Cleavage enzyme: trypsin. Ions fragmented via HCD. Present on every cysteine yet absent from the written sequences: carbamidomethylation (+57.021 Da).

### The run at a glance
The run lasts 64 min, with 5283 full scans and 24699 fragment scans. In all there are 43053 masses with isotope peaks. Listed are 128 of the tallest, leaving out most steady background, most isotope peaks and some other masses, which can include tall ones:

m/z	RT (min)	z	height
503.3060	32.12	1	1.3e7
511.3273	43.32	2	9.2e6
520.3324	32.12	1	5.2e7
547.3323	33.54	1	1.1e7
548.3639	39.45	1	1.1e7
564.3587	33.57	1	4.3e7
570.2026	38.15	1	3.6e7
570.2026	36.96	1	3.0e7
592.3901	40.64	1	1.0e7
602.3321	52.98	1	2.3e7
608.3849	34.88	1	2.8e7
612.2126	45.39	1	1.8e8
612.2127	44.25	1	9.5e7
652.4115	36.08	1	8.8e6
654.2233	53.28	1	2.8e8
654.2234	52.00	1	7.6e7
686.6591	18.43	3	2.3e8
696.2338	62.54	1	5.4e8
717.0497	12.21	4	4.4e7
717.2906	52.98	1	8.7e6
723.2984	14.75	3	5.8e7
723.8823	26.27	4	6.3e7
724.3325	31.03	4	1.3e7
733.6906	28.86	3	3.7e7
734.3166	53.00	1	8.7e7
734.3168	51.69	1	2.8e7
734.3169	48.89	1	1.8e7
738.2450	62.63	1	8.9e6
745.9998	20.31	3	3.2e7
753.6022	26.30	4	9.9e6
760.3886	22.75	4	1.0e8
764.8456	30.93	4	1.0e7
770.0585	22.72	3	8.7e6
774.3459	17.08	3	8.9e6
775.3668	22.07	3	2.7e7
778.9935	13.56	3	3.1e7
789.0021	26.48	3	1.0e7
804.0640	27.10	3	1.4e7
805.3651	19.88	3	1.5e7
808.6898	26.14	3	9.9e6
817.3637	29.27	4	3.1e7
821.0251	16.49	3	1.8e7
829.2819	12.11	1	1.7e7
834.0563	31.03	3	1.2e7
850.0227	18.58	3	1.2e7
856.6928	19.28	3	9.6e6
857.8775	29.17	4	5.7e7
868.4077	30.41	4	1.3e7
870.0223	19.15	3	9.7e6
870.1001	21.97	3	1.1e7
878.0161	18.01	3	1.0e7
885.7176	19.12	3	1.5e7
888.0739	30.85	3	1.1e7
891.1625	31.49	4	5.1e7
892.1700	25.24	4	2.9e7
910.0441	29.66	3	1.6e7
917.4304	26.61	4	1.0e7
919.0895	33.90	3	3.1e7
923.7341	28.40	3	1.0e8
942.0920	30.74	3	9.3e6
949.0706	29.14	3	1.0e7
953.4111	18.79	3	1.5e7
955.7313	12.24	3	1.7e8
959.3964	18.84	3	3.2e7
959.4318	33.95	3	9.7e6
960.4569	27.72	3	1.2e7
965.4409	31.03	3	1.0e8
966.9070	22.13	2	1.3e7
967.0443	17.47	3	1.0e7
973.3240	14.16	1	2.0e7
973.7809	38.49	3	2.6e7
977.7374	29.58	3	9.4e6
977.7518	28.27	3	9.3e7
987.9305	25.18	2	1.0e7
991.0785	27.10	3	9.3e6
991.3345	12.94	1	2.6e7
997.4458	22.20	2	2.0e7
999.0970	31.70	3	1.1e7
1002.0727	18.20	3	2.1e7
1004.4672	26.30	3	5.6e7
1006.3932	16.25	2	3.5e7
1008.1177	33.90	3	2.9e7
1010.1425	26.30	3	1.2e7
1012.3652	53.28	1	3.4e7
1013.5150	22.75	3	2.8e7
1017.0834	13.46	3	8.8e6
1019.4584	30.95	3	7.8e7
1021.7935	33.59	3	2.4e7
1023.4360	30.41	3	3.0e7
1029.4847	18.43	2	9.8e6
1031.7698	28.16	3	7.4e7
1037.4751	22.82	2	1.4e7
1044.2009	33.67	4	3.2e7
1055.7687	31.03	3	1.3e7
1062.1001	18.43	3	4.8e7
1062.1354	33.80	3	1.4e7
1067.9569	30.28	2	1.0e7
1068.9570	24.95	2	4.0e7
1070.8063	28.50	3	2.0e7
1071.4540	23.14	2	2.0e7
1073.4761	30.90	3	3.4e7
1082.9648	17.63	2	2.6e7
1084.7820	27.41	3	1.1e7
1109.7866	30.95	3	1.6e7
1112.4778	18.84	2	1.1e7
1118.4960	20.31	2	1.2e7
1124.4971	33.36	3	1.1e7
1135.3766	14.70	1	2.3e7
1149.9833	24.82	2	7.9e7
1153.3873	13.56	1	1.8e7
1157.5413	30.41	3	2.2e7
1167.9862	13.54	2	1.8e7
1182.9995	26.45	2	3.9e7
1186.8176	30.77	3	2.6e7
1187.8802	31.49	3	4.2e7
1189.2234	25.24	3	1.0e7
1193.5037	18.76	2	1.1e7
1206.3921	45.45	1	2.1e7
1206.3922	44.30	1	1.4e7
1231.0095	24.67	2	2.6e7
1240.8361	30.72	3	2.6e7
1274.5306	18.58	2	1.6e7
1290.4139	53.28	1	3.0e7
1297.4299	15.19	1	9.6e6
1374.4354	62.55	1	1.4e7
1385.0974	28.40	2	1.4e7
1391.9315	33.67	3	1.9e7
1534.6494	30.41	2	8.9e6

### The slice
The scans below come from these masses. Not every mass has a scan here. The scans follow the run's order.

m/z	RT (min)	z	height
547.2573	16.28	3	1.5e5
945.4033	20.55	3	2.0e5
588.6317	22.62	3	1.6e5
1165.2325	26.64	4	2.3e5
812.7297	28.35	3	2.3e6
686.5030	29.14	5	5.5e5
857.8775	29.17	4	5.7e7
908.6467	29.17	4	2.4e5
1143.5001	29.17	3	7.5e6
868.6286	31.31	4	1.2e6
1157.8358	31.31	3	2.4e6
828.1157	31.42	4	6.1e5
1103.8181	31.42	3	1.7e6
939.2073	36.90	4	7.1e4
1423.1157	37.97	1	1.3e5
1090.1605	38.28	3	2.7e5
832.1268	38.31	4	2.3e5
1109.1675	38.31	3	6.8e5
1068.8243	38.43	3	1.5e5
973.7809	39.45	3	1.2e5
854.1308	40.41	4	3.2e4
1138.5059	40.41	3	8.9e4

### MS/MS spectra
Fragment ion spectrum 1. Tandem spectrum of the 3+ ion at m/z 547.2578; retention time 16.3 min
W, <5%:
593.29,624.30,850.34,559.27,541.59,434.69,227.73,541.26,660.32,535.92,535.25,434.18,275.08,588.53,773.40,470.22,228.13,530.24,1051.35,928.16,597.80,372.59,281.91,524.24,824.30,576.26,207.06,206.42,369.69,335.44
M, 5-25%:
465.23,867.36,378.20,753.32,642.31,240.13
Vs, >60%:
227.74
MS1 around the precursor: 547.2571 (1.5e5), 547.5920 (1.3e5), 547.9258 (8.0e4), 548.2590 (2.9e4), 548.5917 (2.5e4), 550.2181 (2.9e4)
Ions assigned: 240.13 is b2-18, 378.20 is y4, 434.18 is y8^2+, 465.23 is y5, 470.22 is b4-18, 524.24 is b9^2+, 541.26 is y10^2+, 541.59 is precursor-17^3+, 559.27 is b5, 576.26 is y6-17, 593.29 is y6, 642.31 is b6-18, 660.32 is b6, 753.32 is y7, 773.40 is b7, 850.34 is y8-17, 867.36 is y8
Proposed peptide: EKETATLNCQSSGSK
Certainty: 0.99
Runners-up: nothing close

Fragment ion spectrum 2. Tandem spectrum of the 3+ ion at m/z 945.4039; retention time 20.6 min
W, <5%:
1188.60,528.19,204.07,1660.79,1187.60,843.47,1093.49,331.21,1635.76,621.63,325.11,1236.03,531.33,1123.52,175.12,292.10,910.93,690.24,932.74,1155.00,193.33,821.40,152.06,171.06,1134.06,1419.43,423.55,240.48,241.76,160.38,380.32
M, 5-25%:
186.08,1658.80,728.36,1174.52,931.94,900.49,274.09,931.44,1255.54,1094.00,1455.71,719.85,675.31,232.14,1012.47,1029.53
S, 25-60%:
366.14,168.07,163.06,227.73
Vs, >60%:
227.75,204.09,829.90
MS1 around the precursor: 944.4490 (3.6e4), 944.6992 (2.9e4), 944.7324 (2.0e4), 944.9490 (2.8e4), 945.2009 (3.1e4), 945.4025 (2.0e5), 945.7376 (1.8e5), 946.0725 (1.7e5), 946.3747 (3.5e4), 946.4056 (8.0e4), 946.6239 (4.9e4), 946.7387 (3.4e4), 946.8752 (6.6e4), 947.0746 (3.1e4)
Ions assigned: 168.07 is ox HexNAc-2H2O, 175.12 is y1, 186.08 is ox HexNAc-H2O, 204.09 is ox HexNAc, 232.14 is y2, 331.21 is y3, 366.14 is ox HexHexNAc, 528.19 is ox Hex2HexNAc, 531.33 is y5, 675.31 is Y3^3+, 728.36 is Y0^2+, 829.90 is Y1^2+, 843.47 is y8, 900.49 is y9, 931.44 is Y2^2+, 931.94 is Y2^2+ M+1, 1012.47 is Y3^2+, 1029.53 is y10, 1093.49 is Y4^2+, 1094.00 is Y4^2+ M+1, 1174.52 is Y5^2+, 1187.60 is y12, 1188.60 is y12 M+1, 1455.71 is Y0, 1658.80 is Y1
Proposed peptide: GPNGTEGPSQTVVGR, glycosylated (about 1378 Da of glycan, composition uncertain)
Certainty: 0.90
Runners-up: nothing close

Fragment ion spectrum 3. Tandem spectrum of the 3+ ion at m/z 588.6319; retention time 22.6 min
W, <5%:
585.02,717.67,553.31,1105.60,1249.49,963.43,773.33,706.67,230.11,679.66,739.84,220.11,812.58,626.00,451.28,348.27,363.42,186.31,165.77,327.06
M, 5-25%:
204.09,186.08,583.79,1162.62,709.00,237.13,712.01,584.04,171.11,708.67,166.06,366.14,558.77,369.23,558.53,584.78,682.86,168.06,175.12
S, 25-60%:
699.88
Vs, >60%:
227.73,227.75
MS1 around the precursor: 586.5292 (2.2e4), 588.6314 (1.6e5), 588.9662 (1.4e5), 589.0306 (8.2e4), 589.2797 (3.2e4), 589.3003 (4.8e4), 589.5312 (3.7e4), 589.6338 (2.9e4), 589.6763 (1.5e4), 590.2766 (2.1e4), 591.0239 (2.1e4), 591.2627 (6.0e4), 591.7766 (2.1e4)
Ions assigned: nothing assigned
Proposed peptide: unassigned

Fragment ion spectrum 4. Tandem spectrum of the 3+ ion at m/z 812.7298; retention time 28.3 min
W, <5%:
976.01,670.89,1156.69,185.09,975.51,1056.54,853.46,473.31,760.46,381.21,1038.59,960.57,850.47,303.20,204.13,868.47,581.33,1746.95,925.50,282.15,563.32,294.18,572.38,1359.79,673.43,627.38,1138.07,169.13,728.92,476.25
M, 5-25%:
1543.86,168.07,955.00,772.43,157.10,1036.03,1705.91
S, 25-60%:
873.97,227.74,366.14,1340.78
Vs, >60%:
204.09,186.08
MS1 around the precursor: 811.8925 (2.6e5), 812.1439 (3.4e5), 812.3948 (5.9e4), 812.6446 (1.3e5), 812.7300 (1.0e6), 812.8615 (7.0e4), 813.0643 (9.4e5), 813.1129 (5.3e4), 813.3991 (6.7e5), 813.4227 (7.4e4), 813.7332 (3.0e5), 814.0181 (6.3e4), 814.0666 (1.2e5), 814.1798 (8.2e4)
Ions assigned: 157.10 is a2, 168.07 is ox HexNAc-2H2O, 185.09 is b2, 186.08 is ox HexNAc-H2O, 204.09 is ox HexNAc, 204.13 is y2, 282.15 is b3, 294.18 is int PPV, 303.20 is y3, 366.14 is ox HexHexNAc, 381.21 is b4, 473.31 is y5, 563.32 is b6-18, 572.38 is y6, 581.33 is b6, 627.38 is y13^2+, 670.89 is Y0^2+, 673.43 is y7, 760.46 is y8, 772.43 is Y1^2+, 850.47 is b9-18, 868.47 is b9, 925.50 is b10, 960.57 is y10, 1038.59 is b11, 1156.69 is y12, 1340.78 is Y0, 1543.86 is Y1
Proposed peptide: SPPVSLSTVGIVGK, carrying O-linked sugar of composition HexNAc3Hex3 (+1095.397 Da) at an undetermined site
Certainty: 0.90
Runners-up: nothing close

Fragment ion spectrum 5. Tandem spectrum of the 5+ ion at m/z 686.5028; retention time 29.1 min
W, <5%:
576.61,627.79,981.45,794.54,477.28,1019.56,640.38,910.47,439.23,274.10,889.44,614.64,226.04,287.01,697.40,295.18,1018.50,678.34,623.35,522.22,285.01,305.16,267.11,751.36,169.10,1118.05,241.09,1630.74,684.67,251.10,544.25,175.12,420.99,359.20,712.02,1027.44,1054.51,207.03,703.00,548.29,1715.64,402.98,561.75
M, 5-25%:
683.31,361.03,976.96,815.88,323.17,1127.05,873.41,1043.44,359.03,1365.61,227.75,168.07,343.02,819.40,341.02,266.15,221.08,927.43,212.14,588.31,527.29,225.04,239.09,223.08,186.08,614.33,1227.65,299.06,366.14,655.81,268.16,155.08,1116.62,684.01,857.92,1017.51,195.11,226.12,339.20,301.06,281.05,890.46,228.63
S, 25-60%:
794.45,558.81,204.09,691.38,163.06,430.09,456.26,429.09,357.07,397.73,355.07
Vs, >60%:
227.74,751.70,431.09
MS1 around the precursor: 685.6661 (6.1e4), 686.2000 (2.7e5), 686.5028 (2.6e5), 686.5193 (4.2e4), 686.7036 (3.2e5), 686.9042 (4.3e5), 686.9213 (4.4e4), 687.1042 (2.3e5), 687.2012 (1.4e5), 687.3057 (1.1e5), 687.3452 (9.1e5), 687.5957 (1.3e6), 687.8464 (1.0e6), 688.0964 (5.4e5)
Ions assigned: 168.07 is ox HexNAc-2H2O, 175.12 is y1, 186.08 is ox HexNAc-H2O, 204.09 is ox HexNAc, 239.09 is b4-18^2+, 267.11 is b2, 339.20 is int PIQ, 366.14 is ox HexHexNAc, 614.33 is y10^2+, 623.35 is y5, 684.01 is Y0^3+, 751.70 is Y1^3+, 819.40 is Y2^3+, 873.41 is Y3^3+, 889.44 is y7, 927.43 is Y4^3+, 981.45 is Y5^3+, 1017.51 is y8, 1127.05 is Y1^2+, 1227.65 is y10
Proposed peptide: HEN[Glycan:HexNAc2Hex6]NTNLPIQHEFSLTR
Certainty: 0.90
Runners-up: nothing close

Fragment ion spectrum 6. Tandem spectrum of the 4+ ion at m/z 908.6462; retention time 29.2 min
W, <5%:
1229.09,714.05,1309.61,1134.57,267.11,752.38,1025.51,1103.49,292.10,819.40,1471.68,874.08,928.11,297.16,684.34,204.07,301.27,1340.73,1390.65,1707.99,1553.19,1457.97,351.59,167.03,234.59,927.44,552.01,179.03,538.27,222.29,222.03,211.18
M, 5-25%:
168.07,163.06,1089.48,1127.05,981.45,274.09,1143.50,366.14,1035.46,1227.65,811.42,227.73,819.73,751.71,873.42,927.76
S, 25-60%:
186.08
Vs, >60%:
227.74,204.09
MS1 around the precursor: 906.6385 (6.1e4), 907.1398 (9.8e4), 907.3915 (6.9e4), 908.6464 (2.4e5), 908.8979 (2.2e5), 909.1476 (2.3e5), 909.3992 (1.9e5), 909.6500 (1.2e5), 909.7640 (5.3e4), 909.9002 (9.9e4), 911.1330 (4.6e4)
Ions assigned: 168.07 is ox HexNAc-2H2O, 186.08 is ox HexNAc-H2O, 204.09 is ox HexNAc, 267.11 is b2, 297.16 is y7^3+, 366.14 is ox HexHexNAc, 751.71 is Y1^3+, 819.40 is Y2^3+, 819.73 is Y2^3+ M+1, 873.42 is Y3^3+, 927.44 is Y4^3+, 927.76 is Y4^3+ M+1, 981.45 is Y5^3+, 1025.51 is Y0^2+, 1127.05 is Y1^2+, 1227.65 is y10, 1309.61 is Y3^2+, 1340.73 is y11, 1390.65 is Y4^2+, 1471.68 is Y5^2+
Proposed peptide: HENNTNLPIQHEFSLTR carrying about 1582 Da of N-glycan of unsettled composition
Certainty: 0.90
Runners-up: nothing close

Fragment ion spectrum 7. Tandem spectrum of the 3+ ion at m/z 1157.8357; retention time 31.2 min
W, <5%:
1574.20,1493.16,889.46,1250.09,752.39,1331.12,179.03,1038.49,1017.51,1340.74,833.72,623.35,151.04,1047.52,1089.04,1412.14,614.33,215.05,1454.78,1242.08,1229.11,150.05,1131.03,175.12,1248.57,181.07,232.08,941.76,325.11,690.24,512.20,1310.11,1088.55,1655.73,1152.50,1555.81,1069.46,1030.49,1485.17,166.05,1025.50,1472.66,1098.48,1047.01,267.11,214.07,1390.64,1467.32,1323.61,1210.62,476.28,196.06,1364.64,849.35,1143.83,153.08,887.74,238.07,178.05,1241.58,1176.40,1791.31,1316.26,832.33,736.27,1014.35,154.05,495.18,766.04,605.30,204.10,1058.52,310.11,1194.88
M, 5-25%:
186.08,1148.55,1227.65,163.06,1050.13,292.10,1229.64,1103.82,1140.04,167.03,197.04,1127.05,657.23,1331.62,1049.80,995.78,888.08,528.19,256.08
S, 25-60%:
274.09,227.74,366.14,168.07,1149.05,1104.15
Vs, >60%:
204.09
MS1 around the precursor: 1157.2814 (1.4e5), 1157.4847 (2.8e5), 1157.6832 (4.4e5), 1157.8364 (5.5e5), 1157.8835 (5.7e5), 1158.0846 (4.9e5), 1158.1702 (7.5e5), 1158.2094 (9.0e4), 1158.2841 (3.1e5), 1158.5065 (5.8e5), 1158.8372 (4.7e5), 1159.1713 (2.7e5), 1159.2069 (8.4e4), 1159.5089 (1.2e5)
Ions assigned: 168.07 is ox HexNAc-2H2O, 175.12 is y1, 186.08 is ox HexNAc-H2O, 204.09 is ox HexNAc, 267.11 is b2, 366.14 is ox HexHexNAc, 476.28 is y4, 528.19 is ox Hex2HexNAc, 605.30 is int PIQHE, 614.33 is y10^2+, 623.35 is y5, 752.39 is y6, 889.46 is y7, 1017.51 is y8, 1025.50 is Y0^2+, 1127.05 is Y1^2+, 1210.62 is y10-17, 1227.65 is y10, 1340.74 is y11, 1390.64 is Y4^2+, 1454.78 is y12, 1555.81 is y13
Proposed peptide: HENNTNLPIQHEFSLTR with an N-glycan of about 1419 Da, composition not settled, taking the precursor as the M+2 isotope peak
Certainty: 0.90
Runners-up: nothing close

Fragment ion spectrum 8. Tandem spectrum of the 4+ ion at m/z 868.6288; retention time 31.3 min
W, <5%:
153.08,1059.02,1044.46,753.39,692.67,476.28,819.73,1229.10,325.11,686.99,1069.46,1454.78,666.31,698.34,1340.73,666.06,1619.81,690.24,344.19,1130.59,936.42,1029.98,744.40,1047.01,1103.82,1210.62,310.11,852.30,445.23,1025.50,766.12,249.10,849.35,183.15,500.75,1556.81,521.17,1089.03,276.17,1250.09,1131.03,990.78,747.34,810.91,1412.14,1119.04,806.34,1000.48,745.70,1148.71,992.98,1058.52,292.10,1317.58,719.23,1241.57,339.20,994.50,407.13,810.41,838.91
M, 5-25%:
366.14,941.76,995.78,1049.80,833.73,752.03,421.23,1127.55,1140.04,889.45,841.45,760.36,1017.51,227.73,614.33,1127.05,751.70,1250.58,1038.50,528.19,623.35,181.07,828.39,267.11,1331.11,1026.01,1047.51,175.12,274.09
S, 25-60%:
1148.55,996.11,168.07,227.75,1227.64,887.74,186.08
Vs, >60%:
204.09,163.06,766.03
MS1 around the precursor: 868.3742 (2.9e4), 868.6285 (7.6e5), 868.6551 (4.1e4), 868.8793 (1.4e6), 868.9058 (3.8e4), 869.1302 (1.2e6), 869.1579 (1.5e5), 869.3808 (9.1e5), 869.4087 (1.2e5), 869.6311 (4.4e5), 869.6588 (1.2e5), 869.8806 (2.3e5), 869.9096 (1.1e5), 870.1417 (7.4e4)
Ions assigned: 168.07 is ox HexNAc-2H2O, 175.12 is y1, 186.08 is ox HexNAc-H2O, 204.09 is ox HexNAc, 249.10 is b2-18, 267.11 is b2, 276.17 is y2, 339.20 is int PIQ, 366.14 is ox HexHexNAc, 445.23 is y7^2+, 476.28 is y4, 500.75 is y8-17^2+, 528.19 is ox Hex2HexNAc, 614.33 is y10^2+, 623.35 is y5, 751.70 is Y1^3+, 752.03 is Y1^3+ M+1, 806.34 is b7-17, 889.45 is y7, 1000.48 is y8-17, 1017.51 is y8, 1025.50 is Y0^2+, 1026.01 is Y0^2+ M+1, 1127.05 is Y1^2+, 1127.55 is Y1^2+ M+1, 1130.59 is y9, 1210.62 is y10-17, 1227.64 is y10, 1340.73 is y11, 1454.78 is y12
Proposed peptide: HENNTNLPIQHEFSLTR with an N-glycan of about 1419 Da, composition not settled, taking the precursor as the M+2 isotope peak
Certainty: 0.90
Runners-up: nothing close

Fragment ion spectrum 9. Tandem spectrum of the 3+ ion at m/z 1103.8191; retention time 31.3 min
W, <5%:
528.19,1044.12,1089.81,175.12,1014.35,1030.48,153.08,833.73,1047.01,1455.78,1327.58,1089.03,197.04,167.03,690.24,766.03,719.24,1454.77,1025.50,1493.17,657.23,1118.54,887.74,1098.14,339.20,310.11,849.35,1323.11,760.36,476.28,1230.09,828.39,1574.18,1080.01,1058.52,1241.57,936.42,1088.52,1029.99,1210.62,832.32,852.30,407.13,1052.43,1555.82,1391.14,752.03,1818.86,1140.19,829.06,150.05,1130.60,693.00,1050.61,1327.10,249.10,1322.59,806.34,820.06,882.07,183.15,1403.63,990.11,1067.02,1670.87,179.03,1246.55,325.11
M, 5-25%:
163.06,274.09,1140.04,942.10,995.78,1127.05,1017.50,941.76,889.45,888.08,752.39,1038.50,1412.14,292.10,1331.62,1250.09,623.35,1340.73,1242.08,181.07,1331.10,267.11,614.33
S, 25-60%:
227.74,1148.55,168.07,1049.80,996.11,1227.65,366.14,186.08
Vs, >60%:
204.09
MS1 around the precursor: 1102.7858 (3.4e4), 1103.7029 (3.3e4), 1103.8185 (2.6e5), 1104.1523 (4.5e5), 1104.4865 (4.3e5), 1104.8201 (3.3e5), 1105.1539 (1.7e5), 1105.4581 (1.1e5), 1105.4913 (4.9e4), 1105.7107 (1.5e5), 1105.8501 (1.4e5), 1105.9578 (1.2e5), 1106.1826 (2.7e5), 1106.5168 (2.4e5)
Ions assigned: 168.07 is ox HexNAc-2H2O, 175.12 is y1, 186.08 is ox HexNAc-H2O, 204.09 is ox HexNAc, 249.10 is b2-18, 267.11 is b2, 339.20 is int PIQ, 366.14 is ox HexHexNAc, 476.28 is y4, 528.19 is ox Hex2HexNAc, 614.33 is y10^2+, 623.35 is y5, 752.39 is y6, 806.34 is b7-17, 889.45 is y7, 1017.50 is y8, 1025.50 is Y0^2+, 1127.05 is Y1^2+, 1130.60 is y9, 1210.62 is y10-17, 1227.65 is y10, 1340.73 is y11, 1454.77 is y12, 1455.78 is y12 M+1, 1555.82 is y13
Proposed peptide: HENNTNLPIQHEFSLTR, glycosylated (about 1257 Da of glycan, composition uncertain), taking the precursor as the M+2 isotope peak
Certainty: 0.90
Runners-up: nothing close

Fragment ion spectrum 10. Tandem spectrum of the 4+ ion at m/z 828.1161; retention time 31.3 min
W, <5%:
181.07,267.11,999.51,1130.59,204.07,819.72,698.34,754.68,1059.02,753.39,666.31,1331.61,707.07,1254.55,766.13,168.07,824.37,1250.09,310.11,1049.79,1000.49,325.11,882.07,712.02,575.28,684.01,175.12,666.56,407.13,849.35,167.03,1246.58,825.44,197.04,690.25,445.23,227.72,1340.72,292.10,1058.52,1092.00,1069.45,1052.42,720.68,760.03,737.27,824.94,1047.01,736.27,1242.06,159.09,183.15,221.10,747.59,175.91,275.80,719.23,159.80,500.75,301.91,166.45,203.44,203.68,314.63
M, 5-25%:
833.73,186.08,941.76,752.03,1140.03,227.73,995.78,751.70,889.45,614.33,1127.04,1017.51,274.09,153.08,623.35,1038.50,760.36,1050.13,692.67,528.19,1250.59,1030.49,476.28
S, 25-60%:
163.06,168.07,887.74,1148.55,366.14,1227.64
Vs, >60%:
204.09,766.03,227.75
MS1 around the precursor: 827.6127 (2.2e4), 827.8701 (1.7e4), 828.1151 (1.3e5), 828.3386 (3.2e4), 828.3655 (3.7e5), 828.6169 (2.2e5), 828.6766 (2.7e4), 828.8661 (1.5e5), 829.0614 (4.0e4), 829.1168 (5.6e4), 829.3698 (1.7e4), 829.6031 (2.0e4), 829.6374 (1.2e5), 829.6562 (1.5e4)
Ions assigned: 168.07 is ox HexNAc-2H2O, 175.12 is y1, 186.08 is ox HexNAc-H2O, 204.09 is ox HexNAc, 267.11 is b2, 366.14 is ox HexHexNAc, 445.23 is y7^2+, 476.28 is y4, 500.75 is y8-17^2+, 528.19 is ox Hex2HexNAc, 614.33 is y10^2+, 623.35 is y5, 684.01 is Y0^3+, 751.70 is Y1^3+, 752.03 is Y1^3+ M+1, 889.45 is y7, 999.51 is y8-18, 1000.49 is y8-17, 1017.51 is y8, 1127.04 is Y1^2+, 1130.59 is y9, 1227.64 is y10, 1340.72 is y11
Proposed peptide: HENNTNLPIQHEFSLTR, glycosylated (about 1257 Da of glycan, composition uncertain), taking the precursor as the M+2 isotope peak
Certainty: 0.90
Runners-up: nothing close

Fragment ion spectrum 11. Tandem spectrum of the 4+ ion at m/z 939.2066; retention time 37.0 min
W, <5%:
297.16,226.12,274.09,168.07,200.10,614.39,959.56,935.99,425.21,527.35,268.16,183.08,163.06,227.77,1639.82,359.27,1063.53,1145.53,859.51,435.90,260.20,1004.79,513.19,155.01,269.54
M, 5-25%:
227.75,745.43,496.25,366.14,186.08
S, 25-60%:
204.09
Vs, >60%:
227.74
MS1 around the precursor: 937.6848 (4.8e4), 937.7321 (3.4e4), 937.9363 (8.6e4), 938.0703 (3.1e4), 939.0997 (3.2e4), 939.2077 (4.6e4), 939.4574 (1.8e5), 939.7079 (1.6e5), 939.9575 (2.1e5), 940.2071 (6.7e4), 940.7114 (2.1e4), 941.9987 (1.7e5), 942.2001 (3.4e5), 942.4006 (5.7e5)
Ions assigned: 183.08 is b2-17, 200.10 is b2, 260.20 is y2, 297.16 is b3, 359.27 is y3, 425.21 is b5, 496.25 is b6, 527.35 is y5, 614.39 is y6, 745.43 is y7, 959.56 is y9
Proposed peptide: AQPGAAPGLYQQSAEGSSGQGTATNSQSYTIMSPAVLK
Certainty: 0.90
Runners-up: nothing close

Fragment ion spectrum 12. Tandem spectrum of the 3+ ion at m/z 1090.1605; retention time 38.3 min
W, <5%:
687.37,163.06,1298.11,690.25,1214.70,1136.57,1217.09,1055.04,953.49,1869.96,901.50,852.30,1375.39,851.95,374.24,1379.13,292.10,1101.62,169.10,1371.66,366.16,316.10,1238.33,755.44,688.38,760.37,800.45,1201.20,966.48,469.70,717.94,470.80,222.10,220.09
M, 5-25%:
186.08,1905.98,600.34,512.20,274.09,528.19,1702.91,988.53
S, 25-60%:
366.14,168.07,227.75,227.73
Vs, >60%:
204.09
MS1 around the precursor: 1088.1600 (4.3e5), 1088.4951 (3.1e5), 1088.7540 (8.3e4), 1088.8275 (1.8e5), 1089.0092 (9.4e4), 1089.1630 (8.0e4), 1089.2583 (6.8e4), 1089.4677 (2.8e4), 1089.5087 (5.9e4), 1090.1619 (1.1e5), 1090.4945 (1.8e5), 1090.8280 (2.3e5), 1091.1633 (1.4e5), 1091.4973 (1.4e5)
Ions assigned: 168.07 is ox HexNAc-2H2O, 186.08 is ox HexNAc-H2O, 204.09 is ox HexNAc, 366.14 is ox HexHexNAc, 374.24 is y4, 512.20 is ox HexHexNAcFuc, 528.19 is ox Hex2HexNAc, 600.34 is y6, 687.37 is y7, 800.45 is y8, 851.95 is Y0^2+, 901.50 is y9, 953.49 is Y1^2+, 988.53 is y10, 1055.04 is Y2^2+, 1101.62 is y11, 1214.70 is y12, 1217.09 is Y4^2+, 1298.11 is Y5^2+, 1702.91 is Y0, 1905.98 is Y1
Proposed peptide: NCTLLLSTLSPELGGK plus an N-glycan near 1566 Da; its composition is open
Certainty: 0.90
Runners-up: nothing close

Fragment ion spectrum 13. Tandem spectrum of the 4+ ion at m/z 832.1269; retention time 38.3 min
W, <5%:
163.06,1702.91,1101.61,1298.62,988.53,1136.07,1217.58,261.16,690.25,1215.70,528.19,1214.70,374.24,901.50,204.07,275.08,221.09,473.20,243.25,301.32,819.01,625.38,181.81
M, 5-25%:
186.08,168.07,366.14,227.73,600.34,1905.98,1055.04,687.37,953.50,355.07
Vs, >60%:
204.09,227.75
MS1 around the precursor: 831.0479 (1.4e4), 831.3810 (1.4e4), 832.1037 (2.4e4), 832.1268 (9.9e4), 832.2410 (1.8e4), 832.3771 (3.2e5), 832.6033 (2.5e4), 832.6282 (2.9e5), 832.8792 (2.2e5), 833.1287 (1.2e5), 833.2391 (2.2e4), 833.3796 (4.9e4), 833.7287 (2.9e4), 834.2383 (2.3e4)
Ions assigned: 168.07 is ox HexNAc-2H2O, 186.08 is ox HexNAc-H2O, 204.09 is ox HexNAc, 261.16 is y3, 275.08 is b2, 366.14 is ox HexHexNAc, 374.24 is y4, 528.19 is ox Hex2HexNAc, 600.34 is y6, 687.37 is y7, 901.50 is y9, 953.50 is Y1^2+, 988.53 is y10, 1055.04 is Y2^2+, 1101.61 is y11, 1136.07 is Y3^2+, 1214.70 is y12, 1215.70 is y12 M+1, 1702.91 is Y0, 1905.98 is Y1
Proposed peptide: N[Glycan:HexNAc4Hex5]CTLLLSTLSPELGGK
Certainty: 0.90
Runners-up: nothing close

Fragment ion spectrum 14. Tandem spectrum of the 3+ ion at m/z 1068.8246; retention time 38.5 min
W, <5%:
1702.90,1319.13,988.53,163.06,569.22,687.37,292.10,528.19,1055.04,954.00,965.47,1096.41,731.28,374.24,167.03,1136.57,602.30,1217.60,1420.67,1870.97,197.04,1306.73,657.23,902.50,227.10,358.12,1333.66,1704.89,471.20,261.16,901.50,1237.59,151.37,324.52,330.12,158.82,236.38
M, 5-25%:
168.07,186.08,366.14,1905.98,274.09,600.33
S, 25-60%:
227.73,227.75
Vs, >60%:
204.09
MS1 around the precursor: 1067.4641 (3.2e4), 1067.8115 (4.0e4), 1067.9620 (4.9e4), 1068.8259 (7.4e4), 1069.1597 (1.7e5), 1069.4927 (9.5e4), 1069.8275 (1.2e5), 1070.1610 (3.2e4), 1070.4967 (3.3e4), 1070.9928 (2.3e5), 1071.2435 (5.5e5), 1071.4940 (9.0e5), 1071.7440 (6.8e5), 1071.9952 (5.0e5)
Ions assigned: 168.07 is ox HexNAc-2H2O, 186.08 is ox HexNAc-H2O, 204.09 is ox HexNAc, 227.10 is int PE, 261.16 is y3, 358.12 is b3-18, 366.14 is ox HexHexNAc, 374.24 is y4, 471.20 is b4-18, 528.19 is ox Hex2HexNAc, 600.33 is y6, 602.30 is b5, 687.37 is y7, 901.50 is y9, 988.53 is y10, 1055.04 is Y2^2+, 1702.90 is Y0, 1905.98 is Y1
Proposed peptide: NCTLLLSTLSPELGGK carrying about 1502 Da of N-glycan of unsettled composition
Certainty: 0.90
Runners-up: nothing close

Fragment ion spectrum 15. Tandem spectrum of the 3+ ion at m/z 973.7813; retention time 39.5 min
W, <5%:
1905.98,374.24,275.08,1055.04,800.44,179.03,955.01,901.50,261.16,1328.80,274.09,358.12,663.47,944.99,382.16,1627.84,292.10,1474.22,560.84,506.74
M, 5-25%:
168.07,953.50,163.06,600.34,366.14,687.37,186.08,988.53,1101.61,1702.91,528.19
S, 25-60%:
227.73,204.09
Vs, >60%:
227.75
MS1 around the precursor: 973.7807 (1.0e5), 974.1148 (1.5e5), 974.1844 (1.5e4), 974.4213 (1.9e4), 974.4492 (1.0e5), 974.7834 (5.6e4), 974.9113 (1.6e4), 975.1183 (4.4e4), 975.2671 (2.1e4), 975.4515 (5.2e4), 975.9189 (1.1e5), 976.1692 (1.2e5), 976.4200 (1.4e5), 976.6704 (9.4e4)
Ions assigned: 168.07 is ox HexNAc-2H2O, 186.08 is ox HexNAc-H2O, 204.09 is ox HexNAc, 261.16 is y3, 275.08 is b2, 358.12 is b3-18, 366.14 is ox HexHexNAc, 374.24 is y4, 528.19 is ox Hex2HexNAc, 600.34 is y6, 687.37 is y7, 800.44 is y8, 901.50 is y9, 953.50 is Y1^2+, 988.53 is y10, 1055.04 is Y2^2+, 1101.61 is y11, 1702.91 is Y0, 1905.98 is Y1
Proposed peptide: NCTLLLSTLSPELGGK with an N-glycan of about 1216 Da, composition not settled
Certainty: 0.90
Runners-up: nothing close

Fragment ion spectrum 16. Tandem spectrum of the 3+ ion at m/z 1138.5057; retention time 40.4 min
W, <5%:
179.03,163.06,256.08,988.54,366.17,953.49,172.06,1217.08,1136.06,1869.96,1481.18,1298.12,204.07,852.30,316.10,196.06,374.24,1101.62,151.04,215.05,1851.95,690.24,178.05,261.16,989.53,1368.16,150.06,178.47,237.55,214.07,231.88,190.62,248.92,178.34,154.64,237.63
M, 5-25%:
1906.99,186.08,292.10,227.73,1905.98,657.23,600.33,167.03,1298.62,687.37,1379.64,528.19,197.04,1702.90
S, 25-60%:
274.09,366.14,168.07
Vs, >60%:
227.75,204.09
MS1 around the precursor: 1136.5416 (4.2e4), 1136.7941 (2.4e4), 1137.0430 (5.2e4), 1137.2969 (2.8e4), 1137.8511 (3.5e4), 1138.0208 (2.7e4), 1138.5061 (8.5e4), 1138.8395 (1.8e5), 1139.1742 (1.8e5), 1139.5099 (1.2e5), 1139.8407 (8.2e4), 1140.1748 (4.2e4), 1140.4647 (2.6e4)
Ions assigned: 168.07 is ox HexNAc-2H2O, 186.08 is ox HexNAc-H2O, 204.09 is ox HexNAc, 261.16 is y3, 274.09 is ox NeuAc-H2O, 292.10 is ox NeuAc, 366.14 is ox HexHexNAc, 374.24 is y4, 528.19 is ox Hex2HexNAc, 600.33 is y6, 657.23 is ox HexHexNAcNeuAc, 687.37 is y7, 953.49 is Y1^2+, 988.54 is y10, 1101.62 is y11, 1136.06 is Y3^2+, 1217.08 is Y4^2+, 1298.12 is Y5^2+, 1298.62 is Y5^2+ M+1, 1702.90 is Y0, 1905.98 is Y1, 1906.99 is Y1 M+1
Proposed peptide: N[Glycan:HexNAc3Hex5NeuAc1]CTLLLSTLSPELGGK
Certainty: 0.90
Runners-up: nothing close

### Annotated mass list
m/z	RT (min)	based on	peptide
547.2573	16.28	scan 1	EKETATLNCQSSGSK
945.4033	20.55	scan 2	GPNGTEGPSQTVVGR with an N-glycan of about 1378 Da, composition not settled
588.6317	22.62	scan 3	unknown
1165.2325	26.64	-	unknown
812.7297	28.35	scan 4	SPPVSLSTVGIVGK, carrying O-linked sugar of composition HexNAc3Hex3 (+1095.397 Da) at an undetermined site
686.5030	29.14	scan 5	HEN[Glycan:HexNAc2Hex6]NTNLPIQHEFSLTR
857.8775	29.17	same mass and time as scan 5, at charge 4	HEN[Glycan:HexNAc2Hex6]NTNLPIQHEFSLTR
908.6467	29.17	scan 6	HENNTNLPIQHEFSLTR carrying about 1582 Da of N-glycan of unsettled composition
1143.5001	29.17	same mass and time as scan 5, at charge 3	HEN[Glycan:HexNAc2Hex6]NTNLPIQHEFSLTR
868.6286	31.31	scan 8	HENNTNLPIQHEFSLTR plus an N-glycan near 1419 Da; its composition is open, taking the precursor as the M+2 isotope peak
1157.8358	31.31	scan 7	HENNTNLPIQHEFSLTR carrying about 1419 Da of N-glycan of unsettled composition, taking the precursor as the M+2 isotope peak
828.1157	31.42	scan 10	HENNTNLPIQHEFSLTR carrying about 1257 Da of N-glycan of unsettled composition, taking the precursor as the M+2 isotope peak
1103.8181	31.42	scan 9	HENNTNLPIQHEFSLTR with an N-glycan of about 1257 Da, composition not settled, taking the precursor as the M+2 isotope peak
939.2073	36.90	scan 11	AQPGAAPGLYQQSAEGSSGQGTATNSQSYTIMSPAVLK
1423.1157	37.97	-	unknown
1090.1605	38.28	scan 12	NCTLLLSTLSPELGGK plus an N-glycan near 1566 Da; its composition is open
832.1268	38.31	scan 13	N[Glycan:HexNAc4Hex5]CTLLLSTLSPELGGK
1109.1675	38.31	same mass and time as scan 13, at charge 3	N[Glycan:HexNAc4Hex5]CTLLLSTLSPELGGK
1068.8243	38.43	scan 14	NCTLLLSTLSPELGGK plus an N-glycan near 1502 Da; its composition is open
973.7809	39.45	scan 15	NCTLLLSTLSPELGGK, glycosylated (about 1216 Da of glycan, composition uncertain)
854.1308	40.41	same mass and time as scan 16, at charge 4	N[Glycan:HexNAc3Hex5NeuAc1]CTLLLSTLSPELGGK
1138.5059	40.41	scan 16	N[Glycan:HexNAc3Hex5NeuAc1]CTLLLSTLSPELGGK